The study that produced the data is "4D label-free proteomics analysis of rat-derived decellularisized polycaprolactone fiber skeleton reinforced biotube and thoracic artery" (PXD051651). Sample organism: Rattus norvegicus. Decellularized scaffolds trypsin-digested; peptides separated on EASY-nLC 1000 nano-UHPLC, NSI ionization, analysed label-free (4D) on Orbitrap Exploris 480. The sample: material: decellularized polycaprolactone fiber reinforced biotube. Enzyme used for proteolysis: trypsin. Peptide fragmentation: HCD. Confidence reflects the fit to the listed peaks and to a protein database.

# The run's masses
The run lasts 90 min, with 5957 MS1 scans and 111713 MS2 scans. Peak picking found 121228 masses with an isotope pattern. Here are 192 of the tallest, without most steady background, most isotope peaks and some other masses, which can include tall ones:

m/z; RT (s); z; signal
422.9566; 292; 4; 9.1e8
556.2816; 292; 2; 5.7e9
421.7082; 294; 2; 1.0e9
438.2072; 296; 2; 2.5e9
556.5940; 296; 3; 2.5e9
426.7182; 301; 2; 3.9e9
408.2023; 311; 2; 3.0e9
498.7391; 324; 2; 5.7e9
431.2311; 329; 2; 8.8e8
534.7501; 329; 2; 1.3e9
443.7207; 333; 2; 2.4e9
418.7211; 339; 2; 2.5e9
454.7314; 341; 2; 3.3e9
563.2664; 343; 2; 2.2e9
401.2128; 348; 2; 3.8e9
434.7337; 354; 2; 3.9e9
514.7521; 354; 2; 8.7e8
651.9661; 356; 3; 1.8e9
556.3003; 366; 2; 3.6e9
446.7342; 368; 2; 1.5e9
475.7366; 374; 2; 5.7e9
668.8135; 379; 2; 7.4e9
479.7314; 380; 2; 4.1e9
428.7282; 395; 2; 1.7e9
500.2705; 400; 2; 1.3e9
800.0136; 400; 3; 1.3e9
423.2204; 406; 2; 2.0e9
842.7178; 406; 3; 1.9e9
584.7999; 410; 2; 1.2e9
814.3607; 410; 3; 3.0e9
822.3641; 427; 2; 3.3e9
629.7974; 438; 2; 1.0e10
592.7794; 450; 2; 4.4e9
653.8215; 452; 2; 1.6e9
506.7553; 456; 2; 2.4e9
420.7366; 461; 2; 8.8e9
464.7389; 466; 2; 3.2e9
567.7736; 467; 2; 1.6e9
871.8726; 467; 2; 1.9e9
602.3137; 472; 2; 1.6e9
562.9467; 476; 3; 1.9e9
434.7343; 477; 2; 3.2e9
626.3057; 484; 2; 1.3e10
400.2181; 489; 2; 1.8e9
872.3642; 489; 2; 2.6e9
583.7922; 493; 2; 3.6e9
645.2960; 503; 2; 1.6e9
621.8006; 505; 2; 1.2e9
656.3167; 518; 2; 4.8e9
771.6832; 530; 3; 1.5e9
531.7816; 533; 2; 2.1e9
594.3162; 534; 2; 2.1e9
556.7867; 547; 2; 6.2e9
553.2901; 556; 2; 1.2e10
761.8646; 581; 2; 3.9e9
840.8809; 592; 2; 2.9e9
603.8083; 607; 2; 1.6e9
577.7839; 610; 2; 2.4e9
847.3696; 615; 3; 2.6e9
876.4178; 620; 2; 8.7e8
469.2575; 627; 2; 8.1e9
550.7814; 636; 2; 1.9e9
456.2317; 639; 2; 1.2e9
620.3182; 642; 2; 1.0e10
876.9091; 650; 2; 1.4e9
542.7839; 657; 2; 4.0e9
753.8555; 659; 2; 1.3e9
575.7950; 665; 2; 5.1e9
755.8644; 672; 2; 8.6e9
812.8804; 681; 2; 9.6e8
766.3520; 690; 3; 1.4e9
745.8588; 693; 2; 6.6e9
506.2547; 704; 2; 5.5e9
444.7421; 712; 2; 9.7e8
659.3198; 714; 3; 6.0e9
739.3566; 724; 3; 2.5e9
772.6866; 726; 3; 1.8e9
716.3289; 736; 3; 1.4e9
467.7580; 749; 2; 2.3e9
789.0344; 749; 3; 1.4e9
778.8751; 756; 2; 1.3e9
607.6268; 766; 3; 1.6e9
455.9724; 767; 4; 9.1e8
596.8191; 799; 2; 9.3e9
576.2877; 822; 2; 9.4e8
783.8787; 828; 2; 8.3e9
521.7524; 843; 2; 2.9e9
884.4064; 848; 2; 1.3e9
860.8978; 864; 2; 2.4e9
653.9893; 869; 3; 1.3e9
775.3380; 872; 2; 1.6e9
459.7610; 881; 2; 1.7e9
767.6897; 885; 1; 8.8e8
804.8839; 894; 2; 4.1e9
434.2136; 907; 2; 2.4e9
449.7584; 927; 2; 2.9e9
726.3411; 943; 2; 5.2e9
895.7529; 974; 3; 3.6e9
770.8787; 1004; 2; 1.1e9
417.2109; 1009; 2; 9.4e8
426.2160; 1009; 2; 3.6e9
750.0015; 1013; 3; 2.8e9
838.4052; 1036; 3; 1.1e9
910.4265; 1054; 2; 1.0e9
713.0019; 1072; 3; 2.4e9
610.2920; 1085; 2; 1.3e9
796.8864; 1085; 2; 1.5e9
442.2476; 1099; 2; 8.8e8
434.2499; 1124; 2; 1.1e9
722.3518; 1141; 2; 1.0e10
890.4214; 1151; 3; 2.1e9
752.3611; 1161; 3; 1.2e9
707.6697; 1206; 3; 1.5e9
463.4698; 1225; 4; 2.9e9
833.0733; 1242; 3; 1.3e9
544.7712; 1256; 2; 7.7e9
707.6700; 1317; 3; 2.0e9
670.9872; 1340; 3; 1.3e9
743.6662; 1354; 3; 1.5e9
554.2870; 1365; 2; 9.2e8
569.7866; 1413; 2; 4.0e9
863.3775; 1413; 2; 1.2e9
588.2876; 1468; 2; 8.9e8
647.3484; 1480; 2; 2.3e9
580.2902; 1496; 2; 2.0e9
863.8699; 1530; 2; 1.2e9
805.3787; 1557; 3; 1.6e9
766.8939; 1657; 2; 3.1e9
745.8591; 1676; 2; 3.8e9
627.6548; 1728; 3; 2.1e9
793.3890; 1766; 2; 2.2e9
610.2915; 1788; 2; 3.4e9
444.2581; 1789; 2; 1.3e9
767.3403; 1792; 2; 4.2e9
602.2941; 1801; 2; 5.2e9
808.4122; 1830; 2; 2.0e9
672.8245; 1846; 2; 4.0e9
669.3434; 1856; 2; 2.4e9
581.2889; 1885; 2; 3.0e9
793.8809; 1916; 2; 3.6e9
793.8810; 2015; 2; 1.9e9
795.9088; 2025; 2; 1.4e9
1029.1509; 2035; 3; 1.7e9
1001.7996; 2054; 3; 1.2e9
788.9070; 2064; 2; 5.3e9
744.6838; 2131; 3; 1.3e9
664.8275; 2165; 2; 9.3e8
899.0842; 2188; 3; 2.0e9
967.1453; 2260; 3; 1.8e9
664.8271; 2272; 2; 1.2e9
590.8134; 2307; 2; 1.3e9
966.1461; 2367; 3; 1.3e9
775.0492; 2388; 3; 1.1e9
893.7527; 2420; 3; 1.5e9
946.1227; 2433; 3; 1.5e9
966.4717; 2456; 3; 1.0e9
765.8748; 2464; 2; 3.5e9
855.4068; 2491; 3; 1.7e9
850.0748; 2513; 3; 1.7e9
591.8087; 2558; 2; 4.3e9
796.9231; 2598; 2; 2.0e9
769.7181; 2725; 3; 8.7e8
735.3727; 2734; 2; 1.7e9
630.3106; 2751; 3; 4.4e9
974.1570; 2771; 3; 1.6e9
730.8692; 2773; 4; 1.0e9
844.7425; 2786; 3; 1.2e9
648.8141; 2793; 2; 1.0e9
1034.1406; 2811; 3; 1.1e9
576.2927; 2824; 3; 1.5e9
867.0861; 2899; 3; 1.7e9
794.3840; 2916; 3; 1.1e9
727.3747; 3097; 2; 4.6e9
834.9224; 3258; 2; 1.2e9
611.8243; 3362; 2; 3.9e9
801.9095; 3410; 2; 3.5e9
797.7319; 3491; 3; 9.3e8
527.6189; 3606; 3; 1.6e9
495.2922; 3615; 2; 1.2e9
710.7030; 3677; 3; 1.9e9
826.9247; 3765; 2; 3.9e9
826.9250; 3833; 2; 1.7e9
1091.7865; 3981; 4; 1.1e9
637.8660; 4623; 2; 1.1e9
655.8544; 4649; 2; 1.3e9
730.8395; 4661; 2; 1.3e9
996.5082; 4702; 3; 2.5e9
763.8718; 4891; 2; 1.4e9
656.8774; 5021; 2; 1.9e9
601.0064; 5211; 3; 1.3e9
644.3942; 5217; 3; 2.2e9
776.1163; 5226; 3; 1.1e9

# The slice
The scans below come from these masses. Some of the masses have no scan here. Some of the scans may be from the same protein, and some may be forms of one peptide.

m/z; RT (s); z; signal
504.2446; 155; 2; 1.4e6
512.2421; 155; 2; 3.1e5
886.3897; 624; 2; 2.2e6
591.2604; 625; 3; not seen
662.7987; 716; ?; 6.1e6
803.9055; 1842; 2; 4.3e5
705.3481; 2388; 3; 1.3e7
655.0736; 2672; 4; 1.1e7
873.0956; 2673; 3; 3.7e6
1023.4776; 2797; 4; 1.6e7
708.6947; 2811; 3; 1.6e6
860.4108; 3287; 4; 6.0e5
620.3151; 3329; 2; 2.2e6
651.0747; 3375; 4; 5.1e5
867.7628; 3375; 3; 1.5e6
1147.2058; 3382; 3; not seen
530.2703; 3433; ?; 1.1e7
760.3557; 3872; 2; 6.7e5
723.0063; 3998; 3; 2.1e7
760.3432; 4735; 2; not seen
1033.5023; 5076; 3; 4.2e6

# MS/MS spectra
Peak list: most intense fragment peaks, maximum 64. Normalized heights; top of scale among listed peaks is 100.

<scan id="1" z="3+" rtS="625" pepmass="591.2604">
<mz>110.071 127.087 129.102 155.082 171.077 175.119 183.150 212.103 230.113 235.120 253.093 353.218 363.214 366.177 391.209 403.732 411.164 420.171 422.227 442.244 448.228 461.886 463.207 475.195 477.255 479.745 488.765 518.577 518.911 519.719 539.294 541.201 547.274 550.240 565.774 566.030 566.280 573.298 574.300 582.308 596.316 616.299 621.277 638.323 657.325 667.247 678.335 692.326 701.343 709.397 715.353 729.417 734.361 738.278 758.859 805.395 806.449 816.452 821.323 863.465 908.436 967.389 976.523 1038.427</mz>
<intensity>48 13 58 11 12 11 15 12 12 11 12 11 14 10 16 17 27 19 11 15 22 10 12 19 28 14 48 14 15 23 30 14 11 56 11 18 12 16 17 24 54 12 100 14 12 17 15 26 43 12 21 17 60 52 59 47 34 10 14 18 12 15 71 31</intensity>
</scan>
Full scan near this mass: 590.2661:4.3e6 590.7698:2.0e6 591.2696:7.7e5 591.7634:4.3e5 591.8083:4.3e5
Top hit: DHQNDGATQALASC[+57.0215]QR (90%)
Interpreted peaks: [(110.071, "imm H"), (175.119, "y1"), (212.103, "int. GAT-H2O"), (230.113, "int. GAT"), (253.093, "b2"), (411.164, "b8-H2O^2"), (420.171, "b8^2"), (463.207, "y3"), (475.195, "b9-H2O^2"), (519.719, "b10^2"), (550.240, "y4"), (621.277, "y5"), (667.247, "b6"), (734.361, "y6"), (738.278, "b7"), (805.395, "y7"), (821.323, "b8-H2O"), (967.389, "b9"), (1038.427, "b10")]

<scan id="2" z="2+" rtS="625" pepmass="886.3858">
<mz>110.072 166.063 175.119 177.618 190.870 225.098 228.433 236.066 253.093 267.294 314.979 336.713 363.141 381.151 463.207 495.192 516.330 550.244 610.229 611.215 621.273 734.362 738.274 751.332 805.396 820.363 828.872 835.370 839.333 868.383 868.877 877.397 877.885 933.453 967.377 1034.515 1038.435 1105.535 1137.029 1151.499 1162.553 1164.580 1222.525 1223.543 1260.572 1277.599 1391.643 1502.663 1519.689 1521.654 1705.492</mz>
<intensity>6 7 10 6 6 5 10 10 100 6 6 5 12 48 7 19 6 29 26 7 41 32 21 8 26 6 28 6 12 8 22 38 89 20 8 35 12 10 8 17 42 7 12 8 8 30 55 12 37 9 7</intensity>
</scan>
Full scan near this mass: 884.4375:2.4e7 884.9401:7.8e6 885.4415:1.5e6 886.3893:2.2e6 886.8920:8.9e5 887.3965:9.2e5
Same neutral mass as scan 1, at another charge and at about the same time. The peaks in common include that scan's b9, b10, y1, y3, y4, y5, y6 and y7.
Top hit: DHQNDGATQALASC[+57.0215]QR (90%)
Interpreted peaks: [(110.072, "imm H"), (175.119, "y1"), (225.098, "a2"), (253.093, "b2"), (363.141, "b3-H2O"), (381.151, "b3"), (463.207, "y3"), (495.192, "b4"), (550.244, "y4"), (610.229, "b5"), (621.273, "y5"), (734.362, "y6"), (738.274, "b7"), (751.332, "y14-H2O^2"), (805.396, "y7"), (820.363, "y15-NH3^2"), (828.872, "y15^2"), (839.333, "b8"), (877.397, "precursor-H2O^2"), (877.885, "precursor-NH3^2"), (933.453, "y8"), (967.377, "b9"), (1034.515, "y9"), (1038.435, "b10"), (1105.535, "y10"), (1151.499, "b11"), (1162.553, "y11"), (1222.525, "b12"), (1260.572, "y12-NH3"), (1277.599, "y12"), (1391.643, "y13"), (1502.663, "y14-NH3"), (1519.689, "y14")]

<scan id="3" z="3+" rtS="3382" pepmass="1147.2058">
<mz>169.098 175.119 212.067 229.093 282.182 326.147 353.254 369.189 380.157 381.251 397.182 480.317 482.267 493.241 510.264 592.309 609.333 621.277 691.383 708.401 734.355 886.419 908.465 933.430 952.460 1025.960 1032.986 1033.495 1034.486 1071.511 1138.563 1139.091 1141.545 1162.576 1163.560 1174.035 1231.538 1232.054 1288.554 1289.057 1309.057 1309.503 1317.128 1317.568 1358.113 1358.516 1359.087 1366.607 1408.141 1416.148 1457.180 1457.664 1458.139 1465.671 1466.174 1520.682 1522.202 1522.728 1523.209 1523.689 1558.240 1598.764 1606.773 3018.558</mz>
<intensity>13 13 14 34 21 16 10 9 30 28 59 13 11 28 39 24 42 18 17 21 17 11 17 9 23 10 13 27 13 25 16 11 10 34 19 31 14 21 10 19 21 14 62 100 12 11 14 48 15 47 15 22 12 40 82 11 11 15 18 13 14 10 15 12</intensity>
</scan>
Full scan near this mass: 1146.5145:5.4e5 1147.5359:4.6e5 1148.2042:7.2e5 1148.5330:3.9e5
Relative to scan 1, the neutral mass is about 1667.84 Da heavier. The peaks in common include scan 1's y1, y5 and y6.
Top hit: NNPAIVVVGNN[+0.9840]GQINYDHQNDGATQALASC[+57.0215]QR (65%); NNPAIVVVGNNGQINYDHQN[+0.9840]DGATQALASC[+57.0215]QR (15%); other (20%)
Localization is not certain.
Interpreted peaks for the first candidate: [(169.098, "int. PA"), (175.119, "y1"), (212.067, "b2-NH3"), (229.093, "b2"), (282.182, "int. PAI"), (326.147, "b3"), (369.189, "a4"), (380.157, "b4-NH3"), (381.251, "int. PAIV"), (397.182, "b4"), (480.317, "int. PAIVV"), (493.241, "b5-NH3"), (510.264, "b5"), (592.309, "b6-NH3"), (609.333, "b6"), (621.277, "y5"), (691.383, "b7-NH3"), (708.401, "b7"), (734.355, "y6"), (952.460, "b18-NH3^2"), (1034.486, "y9"), (1141.545, "precursor-NH3^3"), (1162.576, "y11"), (1174.035, "y21^2"), (1231.538, "y22^2"), (1288.554, "y23^2"), (1289.057, "y23^2 13C"), (1358.113, "y25-NH3^2"), (1366.607, "y25^2"), (1416.148, "y26^2"), (1457.180, "y27-NH3^2"), (1465.671, "y27^2"), (1466.174, "y27^2 13C"), (1522.202, "y28^2")]

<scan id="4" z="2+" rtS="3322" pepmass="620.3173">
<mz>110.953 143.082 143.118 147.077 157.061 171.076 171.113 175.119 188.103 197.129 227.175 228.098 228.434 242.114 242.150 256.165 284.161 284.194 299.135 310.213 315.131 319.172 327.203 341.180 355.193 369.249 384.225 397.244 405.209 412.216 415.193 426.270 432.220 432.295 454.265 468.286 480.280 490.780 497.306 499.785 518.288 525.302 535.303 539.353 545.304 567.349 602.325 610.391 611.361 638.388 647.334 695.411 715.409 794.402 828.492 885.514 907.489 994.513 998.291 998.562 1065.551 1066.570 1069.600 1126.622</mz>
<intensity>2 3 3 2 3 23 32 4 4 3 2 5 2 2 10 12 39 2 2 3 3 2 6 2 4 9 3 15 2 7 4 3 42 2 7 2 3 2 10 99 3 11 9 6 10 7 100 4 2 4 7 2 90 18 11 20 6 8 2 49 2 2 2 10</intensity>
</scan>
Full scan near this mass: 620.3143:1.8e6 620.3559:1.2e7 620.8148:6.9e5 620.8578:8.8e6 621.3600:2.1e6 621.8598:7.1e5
Top hit: SSASLFEITER (90%)
Interpreted peaks: [(147.077, "a2"), (157.061, "b2-H2O"), (175.119, "y1"), (228.098, "b3-H2O"), (315.131, "b4-H2O"), (405.209, "y3"), (518.288, "y4"), (647.334, "y5"), (794.402, "y6"), (907.489, "y7"), (994.513, "y8"), (1065.551, "y9")]

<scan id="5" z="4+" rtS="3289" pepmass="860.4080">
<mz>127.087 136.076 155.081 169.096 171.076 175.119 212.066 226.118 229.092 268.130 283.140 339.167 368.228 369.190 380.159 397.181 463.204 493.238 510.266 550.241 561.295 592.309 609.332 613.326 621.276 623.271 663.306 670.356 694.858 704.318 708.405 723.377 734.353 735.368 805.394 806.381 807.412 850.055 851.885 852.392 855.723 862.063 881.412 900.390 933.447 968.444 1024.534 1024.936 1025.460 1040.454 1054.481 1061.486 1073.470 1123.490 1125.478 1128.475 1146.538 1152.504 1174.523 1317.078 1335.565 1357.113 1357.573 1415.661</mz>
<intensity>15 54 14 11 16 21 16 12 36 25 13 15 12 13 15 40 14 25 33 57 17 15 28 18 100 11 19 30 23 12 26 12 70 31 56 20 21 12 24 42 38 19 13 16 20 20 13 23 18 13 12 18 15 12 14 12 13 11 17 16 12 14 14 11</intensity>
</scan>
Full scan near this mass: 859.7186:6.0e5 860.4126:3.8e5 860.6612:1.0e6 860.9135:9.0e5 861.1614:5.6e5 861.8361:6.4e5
Compared with scan 1, the neutral mass is about 1666.84 Da heavier. Recurring here: that scan's y1, y3, y4, y5, y6 and y7.
Top hit: NNPAIVVVGNNGQINYDHQNDGATQALASC[+57.0215]QR (90%)
Interpreted peaks: [(136.076, "imm Y"), (169.096, "int. PA"), (175.119, "y1"), (212.066, "b2-NH3"), (229.092, "b2"), (283.140, "int. NPA"), (369.190, "a4"), (380.159, "b4-NH3"), (397.181, "b4"), (463.204, "y3"), (493.238, "b5-NH3"), (510.266, "b5"), (550.241, "y4"), (592.309, "b6-NH3"), (609.332, "b6"), (621.276, "y5"), (708.405, "b7"), (734.353, "y6"), (805.394, "y7"), (933.447, "y8"), (1024.936, "y18^2"), (1357.113, "y25-H2O^2"), (1415.661, "y26^2")]

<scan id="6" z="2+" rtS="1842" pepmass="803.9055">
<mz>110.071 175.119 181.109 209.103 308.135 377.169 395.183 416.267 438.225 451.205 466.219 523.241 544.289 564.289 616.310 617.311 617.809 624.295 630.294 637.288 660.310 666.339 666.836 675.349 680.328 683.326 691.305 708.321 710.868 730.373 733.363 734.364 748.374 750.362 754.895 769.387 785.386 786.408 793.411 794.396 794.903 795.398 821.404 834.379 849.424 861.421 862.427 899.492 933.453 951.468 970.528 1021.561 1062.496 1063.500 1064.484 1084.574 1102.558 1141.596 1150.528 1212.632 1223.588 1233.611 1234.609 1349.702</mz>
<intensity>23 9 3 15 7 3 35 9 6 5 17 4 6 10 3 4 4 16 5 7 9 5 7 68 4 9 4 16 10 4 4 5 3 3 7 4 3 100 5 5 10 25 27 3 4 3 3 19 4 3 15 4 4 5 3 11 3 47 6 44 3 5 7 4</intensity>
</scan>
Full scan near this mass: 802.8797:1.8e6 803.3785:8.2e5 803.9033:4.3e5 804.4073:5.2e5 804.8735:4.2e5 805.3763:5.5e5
Top hit: WAHAGNAIPSADQIR (99%)
Interpreted peaks: [(110.071, "imm H"), (175.119, "y1"), (181.109, "int. AH-CO"), (209.103, "int. AH"), (377.169, "b3-H2O"), (395.183, "b3"), (438.225, "a4"), (466.219, "b4"), (523.241, "b5"), (637.288, "b6"), (660.310, "b13^2"), (666.339, "y13-H2O^2"), (666.836, "y13-NH3^2"), (675.349, "y13^2"), (680.328, "a7"), (708.321, "b7"), (710.868, "y14^2"), (769.387, "y7-NH3"), (786.408, "y7"), (793.411, "a8"), (794.903, "precursor-H2O^2"), (795.398, "precursor-NH3^2"), (821.404, "b8"), (899.492, "y8"), (970.528, "y9"), (1084.574, "y10"), (1141.596, "y11"), (1212.632, "y12"), (1349.702, "y13")]

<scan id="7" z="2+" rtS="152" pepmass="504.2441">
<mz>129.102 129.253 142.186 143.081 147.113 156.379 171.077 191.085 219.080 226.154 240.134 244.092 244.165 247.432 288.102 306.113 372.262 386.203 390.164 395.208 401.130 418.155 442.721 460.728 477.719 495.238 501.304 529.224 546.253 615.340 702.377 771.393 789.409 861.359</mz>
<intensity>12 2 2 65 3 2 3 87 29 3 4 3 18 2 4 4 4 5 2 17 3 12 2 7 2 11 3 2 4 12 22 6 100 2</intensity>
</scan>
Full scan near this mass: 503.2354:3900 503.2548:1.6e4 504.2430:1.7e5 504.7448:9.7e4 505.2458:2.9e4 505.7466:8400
Top hit: SMSSNEKPK (99%)
Interpreted peaks: [(129.102, "y1-H2O"), (147.113, "y1"), (191.085, "a2"), (219.080, "b2"), (226.154, "y2-H2O"), (244.092, "int. NE"), (244.165, "y2"), (288.102, "b3-H2O"), (306.113, "b3"), (372.262, "y3"), (386.203, "y7-H2O^2"), (395.208, "y7^2"), (418.155, "int. SSNE"), (460.728, "y8^2"), (495.238, "precursor-H2O^2"), (501.304, "y4"), (615.340, "y5"), (702.377, "y6"), (771.393, "y7-H2O"), (789.409, "y7")]

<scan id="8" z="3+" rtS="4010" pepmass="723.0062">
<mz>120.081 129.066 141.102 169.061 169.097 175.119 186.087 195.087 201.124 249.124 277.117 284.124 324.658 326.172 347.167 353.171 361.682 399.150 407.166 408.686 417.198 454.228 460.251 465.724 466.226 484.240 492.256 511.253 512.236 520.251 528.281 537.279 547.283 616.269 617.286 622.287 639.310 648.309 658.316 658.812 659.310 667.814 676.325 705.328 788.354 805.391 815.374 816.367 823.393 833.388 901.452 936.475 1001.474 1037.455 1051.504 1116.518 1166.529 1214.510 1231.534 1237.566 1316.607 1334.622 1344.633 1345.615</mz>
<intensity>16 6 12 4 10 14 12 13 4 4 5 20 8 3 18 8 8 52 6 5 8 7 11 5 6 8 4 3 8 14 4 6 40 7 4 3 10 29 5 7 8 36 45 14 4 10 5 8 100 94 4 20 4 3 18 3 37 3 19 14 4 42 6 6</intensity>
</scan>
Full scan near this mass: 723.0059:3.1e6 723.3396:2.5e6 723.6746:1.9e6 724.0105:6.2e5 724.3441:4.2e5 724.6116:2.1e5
Top hit: GHPDLQGQPADDIFESIGDR (99%)
Interpreted peaks: [(120.081, "imm F"), (141.102, "int. PA-CO"), (169.097, "int. PA"), (175.119, "y1"), (186.087, "int. QG"), (195.087, "b2"), (201.124, "int. SI"), (249.124, "int. FE-CO"), (277.117, "int. FE"), (284.124, "int. PAD"), (324.658, "b6^2"), (326.172, "int. PDL"), (347.167, "y3"), (353.171, "b7^2"), (399.150, "int. PADD"), (407.166, "b4"), (408.686, "b8-NH3^2"), (417.198, "b8^2"), (454.228, "int. PDLQ"), (460.251, "y4"), (465.724, "b9^2"), (492.256, "a5"), (511.253, "int. PDLQG"), (512.236, "int. PADDI"), (520.251, "b5"), (547.283, "y5"), (616.269, "b12^2"), (639.310, "int. PDLQGQ"), (648.309, "b6"), (658.316, "y6-H2O"), (658.812, "y12-H2O^2"), (659.310, "y12-H2O^2 13C"), (667.814, "y12^2"), (676.325, "y6"), (705.328, "b7"), (805.391, "a8"), (815.374, "b8-H2O"), (816.367, "b8-NH3"), (823.393, "y7"), (833.388, "b8"), (936.475, "y8"), (1001.474, "b10"), (1051.504, "y9"), (1166.529, "y10"), (1214.510, "b12-NH3"), (1231.534, "b12"), (1237.566, "y11"), (1316.607, "y12-H2O"), (1334.622, "y12")]

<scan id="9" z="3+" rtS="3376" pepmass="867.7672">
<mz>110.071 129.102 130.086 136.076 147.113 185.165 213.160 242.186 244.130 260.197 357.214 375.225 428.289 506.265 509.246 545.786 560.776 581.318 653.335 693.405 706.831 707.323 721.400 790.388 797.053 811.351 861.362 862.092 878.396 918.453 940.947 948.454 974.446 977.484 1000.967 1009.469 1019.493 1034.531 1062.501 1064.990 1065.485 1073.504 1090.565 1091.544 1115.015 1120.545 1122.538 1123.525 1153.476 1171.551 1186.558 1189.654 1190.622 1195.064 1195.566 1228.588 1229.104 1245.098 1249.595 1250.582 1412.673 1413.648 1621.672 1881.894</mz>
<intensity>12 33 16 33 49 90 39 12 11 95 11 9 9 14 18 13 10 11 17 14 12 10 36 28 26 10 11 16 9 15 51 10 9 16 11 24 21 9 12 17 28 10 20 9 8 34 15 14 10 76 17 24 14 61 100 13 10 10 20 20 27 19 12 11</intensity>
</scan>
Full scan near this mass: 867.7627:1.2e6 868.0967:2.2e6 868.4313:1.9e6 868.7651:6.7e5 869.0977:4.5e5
Top hit: LVSGVQHPGSAGVYETTQHFMDIK (99%)
Interpreted peaks: [(110.071, "imm H"), (129.102, "y1-H2O"), (130.086, "y1-NH3"), (136.076, "imm Y"), (147.113, "y1"), (185.165, "a2"), (213.160, "b2"), (242.186, "y2-H2O"), (244.130, "int. VSG"), (260.197, "y2"), (357.214, "b4"), (375.225, "y3"), (506.265, "y4"), (545.786, "b12^2"), (560.776, "y9^2"), (653.335, "y5"), (693.405, "a7"), (706.831, "y11^2"), (721.400, "b7"), (790.388, "y6"), (797.053, "y22^3"), (862.092, "precursor-NH3^3"), (918.453, "y7"), (940.947, "y17^2"), (1000.967, "y18-NH3^2"), (1009.469, "y18^2"), (1019.493, "y8"), (1064.990, "y19-NH3^2"), (1065.485, "y19-NH3^2 13C"), (1073.504, "y19^2"), (1090.565, "b12"), (1120.545, "y9"), (1171.551, "b22^2"), (1186.558, "y22-NH3^2"), (1195.064, "y22^2"), (1195.566, "y22^2 13C"), (1249.595, "y10")]

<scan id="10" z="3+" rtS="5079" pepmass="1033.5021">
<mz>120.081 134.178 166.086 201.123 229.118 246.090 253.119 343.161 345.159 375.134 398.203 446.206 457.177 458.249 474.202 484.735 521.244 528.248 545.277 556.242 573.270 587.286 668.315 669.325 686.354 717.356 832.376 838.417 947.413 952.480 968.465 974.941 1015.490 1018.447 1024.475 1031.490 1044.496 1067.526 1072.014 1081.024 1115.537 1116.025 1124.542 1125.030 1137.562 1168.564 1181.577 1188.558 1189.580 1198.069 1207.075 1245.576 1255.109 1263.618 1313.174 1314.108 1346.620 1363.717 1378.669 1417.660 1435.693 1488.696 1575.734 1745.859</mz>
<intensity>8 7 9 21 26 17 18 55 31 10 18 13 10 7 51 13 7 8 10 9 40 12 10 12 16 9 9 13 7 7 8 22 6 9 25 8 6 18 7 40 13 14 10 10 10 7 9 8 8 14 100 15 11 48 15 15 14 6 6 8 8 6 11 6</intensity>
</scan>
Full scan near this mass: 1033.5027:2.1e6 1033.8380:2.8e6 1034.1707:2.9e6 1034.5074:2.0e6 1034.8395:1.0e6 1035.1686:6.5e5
Top hit: VENMVIPTQGHFGISAATGGLADDHDVLSF (99%)
Interpreted peaks: [(120.081, "imm F"), (166.086, "y1"), (201.123, "a2"), (229.118, "b2"), (246.090, "int. NM"), (253.119, "y2"), (343.161, "b3"), (345.159, "int. NMV"), (375.134, "int. ENM"), (446.206, "a4"), (457.177, "b4-NH3"), (474.202, "b4"), (521.244, "int. PTQGH"), (545.277, "a5"), (556.242, "b5-NH3"), (573.270, "b5"), (668.315, "int. PTQGHF"), (669.325, "b6-NH3"), (686.354, "b6"), (717.356, "y6"), (832.376, "y7"), (947.413, "y8"), (1015.490, "y20^2"), (1018.447, "y9"), (1188.558, "y11"), (1189.580, "b11-NH3"), (1198.069, "y24-H2O^2"), (1207.075, "y24^2"), (1245.576, "y12"), (1255.109, "y25-NH3^2"), (1263.618, "y25^2"), (1346.620, "y13"), (1378.669, "y27^2"), (1417.660, "y14"), (1435.693, "y28^2"), (1488.696, "y15"), (1575.734, "y16")]

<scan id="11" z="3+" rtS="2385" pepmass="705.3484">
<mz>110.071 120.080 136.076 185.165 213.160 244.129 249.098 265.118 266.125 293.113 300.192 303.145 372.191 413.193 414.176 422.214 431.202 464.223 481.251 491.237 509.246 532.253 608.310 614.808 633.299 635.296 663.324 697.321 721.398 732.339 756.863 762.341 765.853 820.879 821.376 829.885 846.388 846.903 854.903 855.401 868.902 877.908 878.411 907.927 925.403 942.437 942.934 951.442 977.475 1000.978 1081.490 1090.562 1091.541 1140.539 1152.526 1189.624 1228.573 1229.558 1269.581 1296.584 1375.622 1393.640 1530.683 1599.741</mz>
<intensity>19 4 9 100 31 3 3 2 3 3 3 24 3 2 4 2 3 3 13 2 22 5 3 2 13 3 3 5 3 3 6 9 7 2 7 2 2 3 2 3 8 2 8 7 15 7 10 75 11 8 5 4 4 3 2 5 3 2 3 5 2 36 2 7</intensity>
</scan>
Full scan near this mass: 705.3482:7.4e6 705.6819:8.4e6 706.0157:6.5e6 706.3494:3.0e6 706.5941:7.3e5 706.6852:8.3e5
Relative to scan 9, the neutral mass is about 487.26 Da lighter. The peaks in common include that scan's b2, b7 and b12. Shifted by that mass, divided by the ion's charge: that scan's y7 to 431.202 (y3 here), y9 to 633.299 (y5 here), y10 to 762.341 (y6 here), y17^2 to 697.321 (y13^2 here), y18^2 to 765.853 (y14^2 here).
Top hit: LVSGVQHPGSAGVYETTQHF (99%)
Interpreted peaks: [(110.071, "imm H"), (120.080, "imm F"), (136.076, "imm Y"), (185.165, "a2"), (213.160, "b2"), (244.129, "int. VSG"), (265.118, "int. YE-CO"), (266.125, "int. QH"), (293.113, "int. YE"), (300.192, "b3"), (303.145, "y2"), (413.193, "y3-H2O"), (414.176, "y3-NH3"), (422.214, "int. GVQH"), (431.202, "y3"), (532.253, "y4"), (633.299, "y5"), (697.321, "y13^2"), (721.398, "b7"), (762.341, "y6"), (765.853, "y14^2"), (820.879, "y15-H2O^2"), (821.376, "y15-NH3^2"), (829.885, "y15^2"), (907.927, "y17^2"), (925.403, "y7"), (942.437, "y18-H2O^2"), (942.934, "y18-NH3^2"), (951.442, "y18^2"), (1000.978, "y19^2"), (1081.490, "y9"), (1090.562, "b12"), (1152.526, "y10"), (1189.624, "b13"), (1296.584, "y12"), (1375.622, "y13-H2O"), (1393.640, "y13"), (1530.683, "y14")]

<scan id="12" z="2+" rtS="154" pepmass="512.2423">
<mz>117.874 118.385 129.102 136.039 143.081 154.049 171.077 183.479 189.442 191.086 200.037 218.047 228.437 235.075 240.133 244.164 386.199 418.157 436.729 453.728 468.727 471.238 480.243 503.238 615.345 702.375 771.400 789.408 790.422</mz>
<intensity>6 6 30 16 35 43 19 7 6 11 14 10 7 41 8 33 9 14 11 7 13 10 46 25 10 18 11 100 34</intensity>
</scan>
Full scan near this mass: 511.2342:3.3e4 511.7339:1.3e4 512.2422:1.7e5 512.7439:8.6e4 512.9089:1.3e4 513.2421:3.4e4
Compared with scan 7, the neutral mass is about 16.00 Da heavier. Shared peaks include scan 7's y2, y5, y6 and y7. Moved by the same mass, divided by the ion's charge: that scan's b2 to 235.075, y8^2 to 468.727.
Top hit: SM[+15.9949]SSNEKPK (99%)
Interpreted peaks: [(129.102, "y1-H2O"), (171.077, "b2-CH4SO"), (235.075, "b2"), (244.164, "y2"), (386.199, "y7-H2O^2"), (418.157, "int. SSNE"), (436.729, "y8-CH4SO^2"), (468.727, "y8^2"), (480.243, "precursor-CH4SO^2"), (503.238, "precursor-H2O^2"), (615.345, "y5"), (702.375, "y6"), (771.400, "y7-H2O"), (789.408, "y7")]

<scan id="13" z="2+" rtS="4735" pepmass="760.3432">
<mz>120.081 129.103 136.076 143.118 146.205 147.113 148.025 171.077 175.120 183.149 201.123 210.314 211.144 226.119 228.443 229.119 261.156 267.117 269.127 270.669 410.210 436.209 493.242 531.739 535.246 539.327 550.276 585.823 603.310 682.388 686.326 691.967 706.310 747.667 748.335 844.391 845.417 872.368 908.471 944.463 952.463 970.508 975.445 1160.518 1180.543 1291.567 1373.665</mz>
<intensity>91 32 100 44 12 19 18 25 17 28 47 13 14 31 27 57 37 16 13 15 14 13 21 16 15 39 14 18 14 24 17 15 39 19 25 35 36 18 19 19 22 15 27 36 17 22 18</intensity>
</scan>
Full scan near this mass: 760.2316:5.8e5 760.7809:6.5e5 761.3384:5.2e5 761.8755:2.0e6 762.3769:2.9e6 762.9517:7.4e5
Top hit: VEMGQMASMFFNK (99%)
Interpreted peaks: [(120.081, "imm F"), (129.103, "y1-H2O"), (147.113, "y1"), (201.123, "a2"), (229.119, "b2"), (261.156, "y2"), (975.445, "y8"), (1160.518, "y10"), (1291.567, "y11")]

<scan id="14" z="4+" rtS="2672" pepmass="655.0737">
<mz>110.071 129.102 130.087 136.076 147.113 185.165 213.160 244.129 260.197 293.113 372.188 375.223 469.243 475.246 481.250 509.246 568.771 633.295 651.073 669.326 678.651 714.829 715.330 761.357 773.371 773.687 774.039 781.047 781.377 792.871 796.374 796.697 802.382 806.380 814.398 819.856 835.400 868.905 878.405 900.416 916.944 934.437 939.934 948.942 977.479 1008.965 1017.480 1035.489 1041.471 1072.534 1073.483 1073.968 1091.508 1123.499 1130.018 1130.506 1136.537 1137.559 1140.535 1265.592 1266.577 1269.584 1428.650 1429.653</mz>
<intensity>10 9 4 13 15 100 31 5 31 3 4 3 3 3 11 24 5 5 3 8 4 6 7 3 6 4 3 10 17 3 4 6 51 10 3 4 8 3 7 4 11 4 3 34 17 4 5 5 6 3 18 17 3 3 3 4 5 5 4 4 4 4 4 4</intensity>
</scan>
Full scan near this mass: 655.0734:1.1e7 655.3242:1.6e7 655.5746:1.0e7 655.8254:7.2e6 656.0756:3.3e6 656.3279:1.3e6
Against scan 9, this peptide measures about 15.99 Da heavier. Recurring here: that scan's b2, y1, y2 and y3. Shifted by that mass: that scan's y5 to 669.326, y6 to 806.380, y7 to 934.437, y8 to 1035.489, y9 to 1136.537.
Top hit: LVSGVQHPGSAGVYETTQHFM[+15.9949]DIK (99%)
Interpreted peaks: [(110.071, "imm H"), (129.102, "y1-H2O"), (130.087, "y1-NH3"), (136.076, "imm Y"), (147.113, "y1"), (185.165, "a2"), (213.160, "b2"), (244.129, "int. VSG"), (260.197, "y2"), (293.113, "int. YE"), (372.188, "int. SGVQ"), (375.223, "y3"), (469.243, "int. PGSAGV"), (509.246, "y8-H2O^2"), (568.771, "y9^2"), (633.295, "y10^2"), (669.326, "y5"), (678.651, "y18^3"), (714.829, "y11^2"), (715.330, "y11^2 13C"), (773.371, "y21^3"), (792.871, "y13^2"), (802.382, "y22^3"), (806.380, "y6"), (835.400, "y23^3"), (900.416, "y16^2"), (916.944, "y17-CH4SO^2"), (934.437, "y7"), (939.934, "y17-H2O^2"), (948.942, "y17^2"), (1008.965, "y18-NH3^2"), (1017.480, "y18^2"), (1035.489, "y8"), (1072.534, "y9-CH4SO"), (1136.537, "y9"), (1265.592, "y10"), (1428.650, "y11"), (1429.653, "y11 13C")]

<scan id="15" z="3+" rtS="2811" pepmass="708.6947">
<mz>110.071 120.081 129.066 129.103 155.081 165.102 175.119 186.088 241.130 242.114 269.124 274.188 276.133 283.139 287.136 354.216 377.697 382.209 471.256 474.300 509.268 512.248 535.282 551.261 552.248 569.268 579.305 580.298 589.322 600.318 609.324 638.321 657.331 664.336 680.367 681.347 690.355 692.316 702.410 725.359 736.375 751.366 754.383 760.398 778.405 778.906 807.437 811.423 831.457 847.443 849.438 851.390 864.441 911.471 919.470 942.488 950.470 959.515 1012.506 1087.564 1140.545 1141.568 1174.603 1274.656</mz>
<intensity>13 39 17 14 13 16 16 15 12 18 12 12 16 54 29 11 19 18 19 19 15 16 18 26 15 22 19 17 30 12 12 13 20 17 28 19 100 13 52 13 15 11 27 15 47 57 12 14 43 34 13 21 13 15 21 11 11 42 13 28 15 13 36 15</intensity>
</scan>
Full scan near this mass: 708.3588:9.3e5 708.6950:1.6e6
Top hit: GAGTPGQPGQVSQQELDTVVR (99%)
Interpreted peaks: [(129.066, "b2"), (155.081, "int. PG"), (175.119, "y1"), (186.088, "b3"), (269.124, "b4-H2O"), (274.188, "y2"), (283.139, "int. PGQ"), (287.136, "b4"), (382.209, "int. PGQV"), (471.256, "y8-H2O^2"), (474.300, "y4"), (535.282, "y9-H2O^2"), (551.261, "b7-H2O"), (552.248, "b7-NH3"), (569.268, "b7"), (589.322, "y5"), (702.410, "y6"), (778.405, "y14^2"), (778.906, "y14^2 13C"), (831.457, "y7"), (851.390, "b10"), (919.470, "y17^2"), (942.488, "y8-NH3"), (950.470, "b11"), (959.515, "y8"), (1087.564, "y9"), (1174.603, "y10")]

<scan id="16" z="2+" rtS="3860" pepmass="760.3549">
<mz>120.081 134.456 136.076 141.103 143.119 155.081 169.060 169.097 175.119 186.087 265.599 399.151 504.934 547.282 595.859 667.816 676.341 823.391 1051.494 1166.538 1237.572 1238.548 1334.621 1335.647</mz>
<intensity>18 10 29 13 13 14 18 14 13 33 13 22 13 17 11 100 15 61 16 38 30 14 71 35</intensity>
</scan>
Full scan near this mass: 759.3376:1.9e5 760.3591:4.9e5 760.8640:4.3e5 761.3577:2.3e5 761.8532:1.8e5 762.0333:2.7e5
Compared with scan 8, the neutral mass is about 647.30 Da lighter. Recurring here: scan 8's y1, y5, y7, y9, y10, y11, y12 and y12^2. Shifted by that mass: that scan's b8 to 186.087 (b2 here).
Top hit: GQPADDIFESIGDR (99%)
Interpreted peaks: [(120.081, "imm F"), (141.103, "int. PA-CO"), (169.060, "b2-NH3"), (169.097, "int. PA"), (175.119, "y1"), (186.087, "b2"), (399.151, "int. PADD"), (547.282, "y5"), (667.816, "y12^2"), (823.391, "y7"), (1051.494, "y9"), (1166.538, "y10"), (1237.572, "y11"), (1334.621, "y12")]

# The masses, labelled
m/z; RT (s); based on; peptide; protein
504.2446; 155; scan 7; SMSSNEKPK; Lman1
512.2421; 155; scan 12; SM[+15.9949]SSNEKPK; Lman1
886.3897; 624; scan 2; DHQNDGATQALASC[+57.0215]QR; Lman1
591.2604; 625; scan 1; DHQNDGATQALASC[+57.0215]QR; Lman1
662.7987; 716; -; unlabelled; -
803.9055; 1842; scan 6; WAHAGNAIPSADQIR; Lman1
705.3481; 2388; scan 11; LVSGVQHPGSAGVYETTQHF; Lman1
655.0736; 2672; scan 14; LVSGVQHPGSAGVYETTQHFM[+15.9949]DIK; Lman1
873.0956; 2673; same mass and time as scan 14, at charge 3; LVSGVQHPGSAGVYETTQHFM[+15.9949]DIK; Lman1
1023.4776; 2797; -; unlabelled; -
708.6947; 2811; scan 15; GAGTPGQPGQVSQQELDTVVR; Lman1
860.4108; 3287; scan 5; NNPAIVVVGNNGQINYDHQNDGATQALASC[+57.0215]QR; Lman1
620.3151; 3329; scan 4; SSASLFEITER; Tmem104
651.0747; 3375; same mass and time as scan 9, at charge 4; LVSGVQHPGSAGVYETTQHFMDIK; Lman1
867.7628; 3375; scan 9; LVSGVQHPGSAGVYETTQHFMDIK; Lman1
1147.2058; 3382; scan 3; NNPAIVVVGNN[+0.9840]GQINYDHQNDGATQALASC[+57.0215]QR (uncertain); Lman1, if the peptide is right
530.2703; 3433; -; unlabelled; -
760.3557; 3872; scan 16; GQPADDIFESIGDR; Lman1
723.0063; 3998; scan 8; GHPDLQGQPADDIFESIGDR; Lman1
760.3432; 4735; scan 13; VEMGQMASMFFNK; Tmem104
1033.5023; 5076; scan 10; VENMVIPTQGHFGISAATGGLADDHDVLSF; Lman1

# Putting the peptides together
- Scans 1, 2, 5, 6, 7, 8, 9, 10, 11, 12, 14, 15 and 16: 10 peptides of Protein ERGIC-53 (Lman1, Q62902). These scans cover residues 75-89, 169-200, 241-270, 318-337, 382-402, 424-447 and 464-472 of its 517 residues. Scan 3 may belong here too.
- Scans 4 and 13: 2 peptides of Transmembrane protein 104 (Tmem104, D3ZU40). These scans cover residues 119-142 of its 496 residues.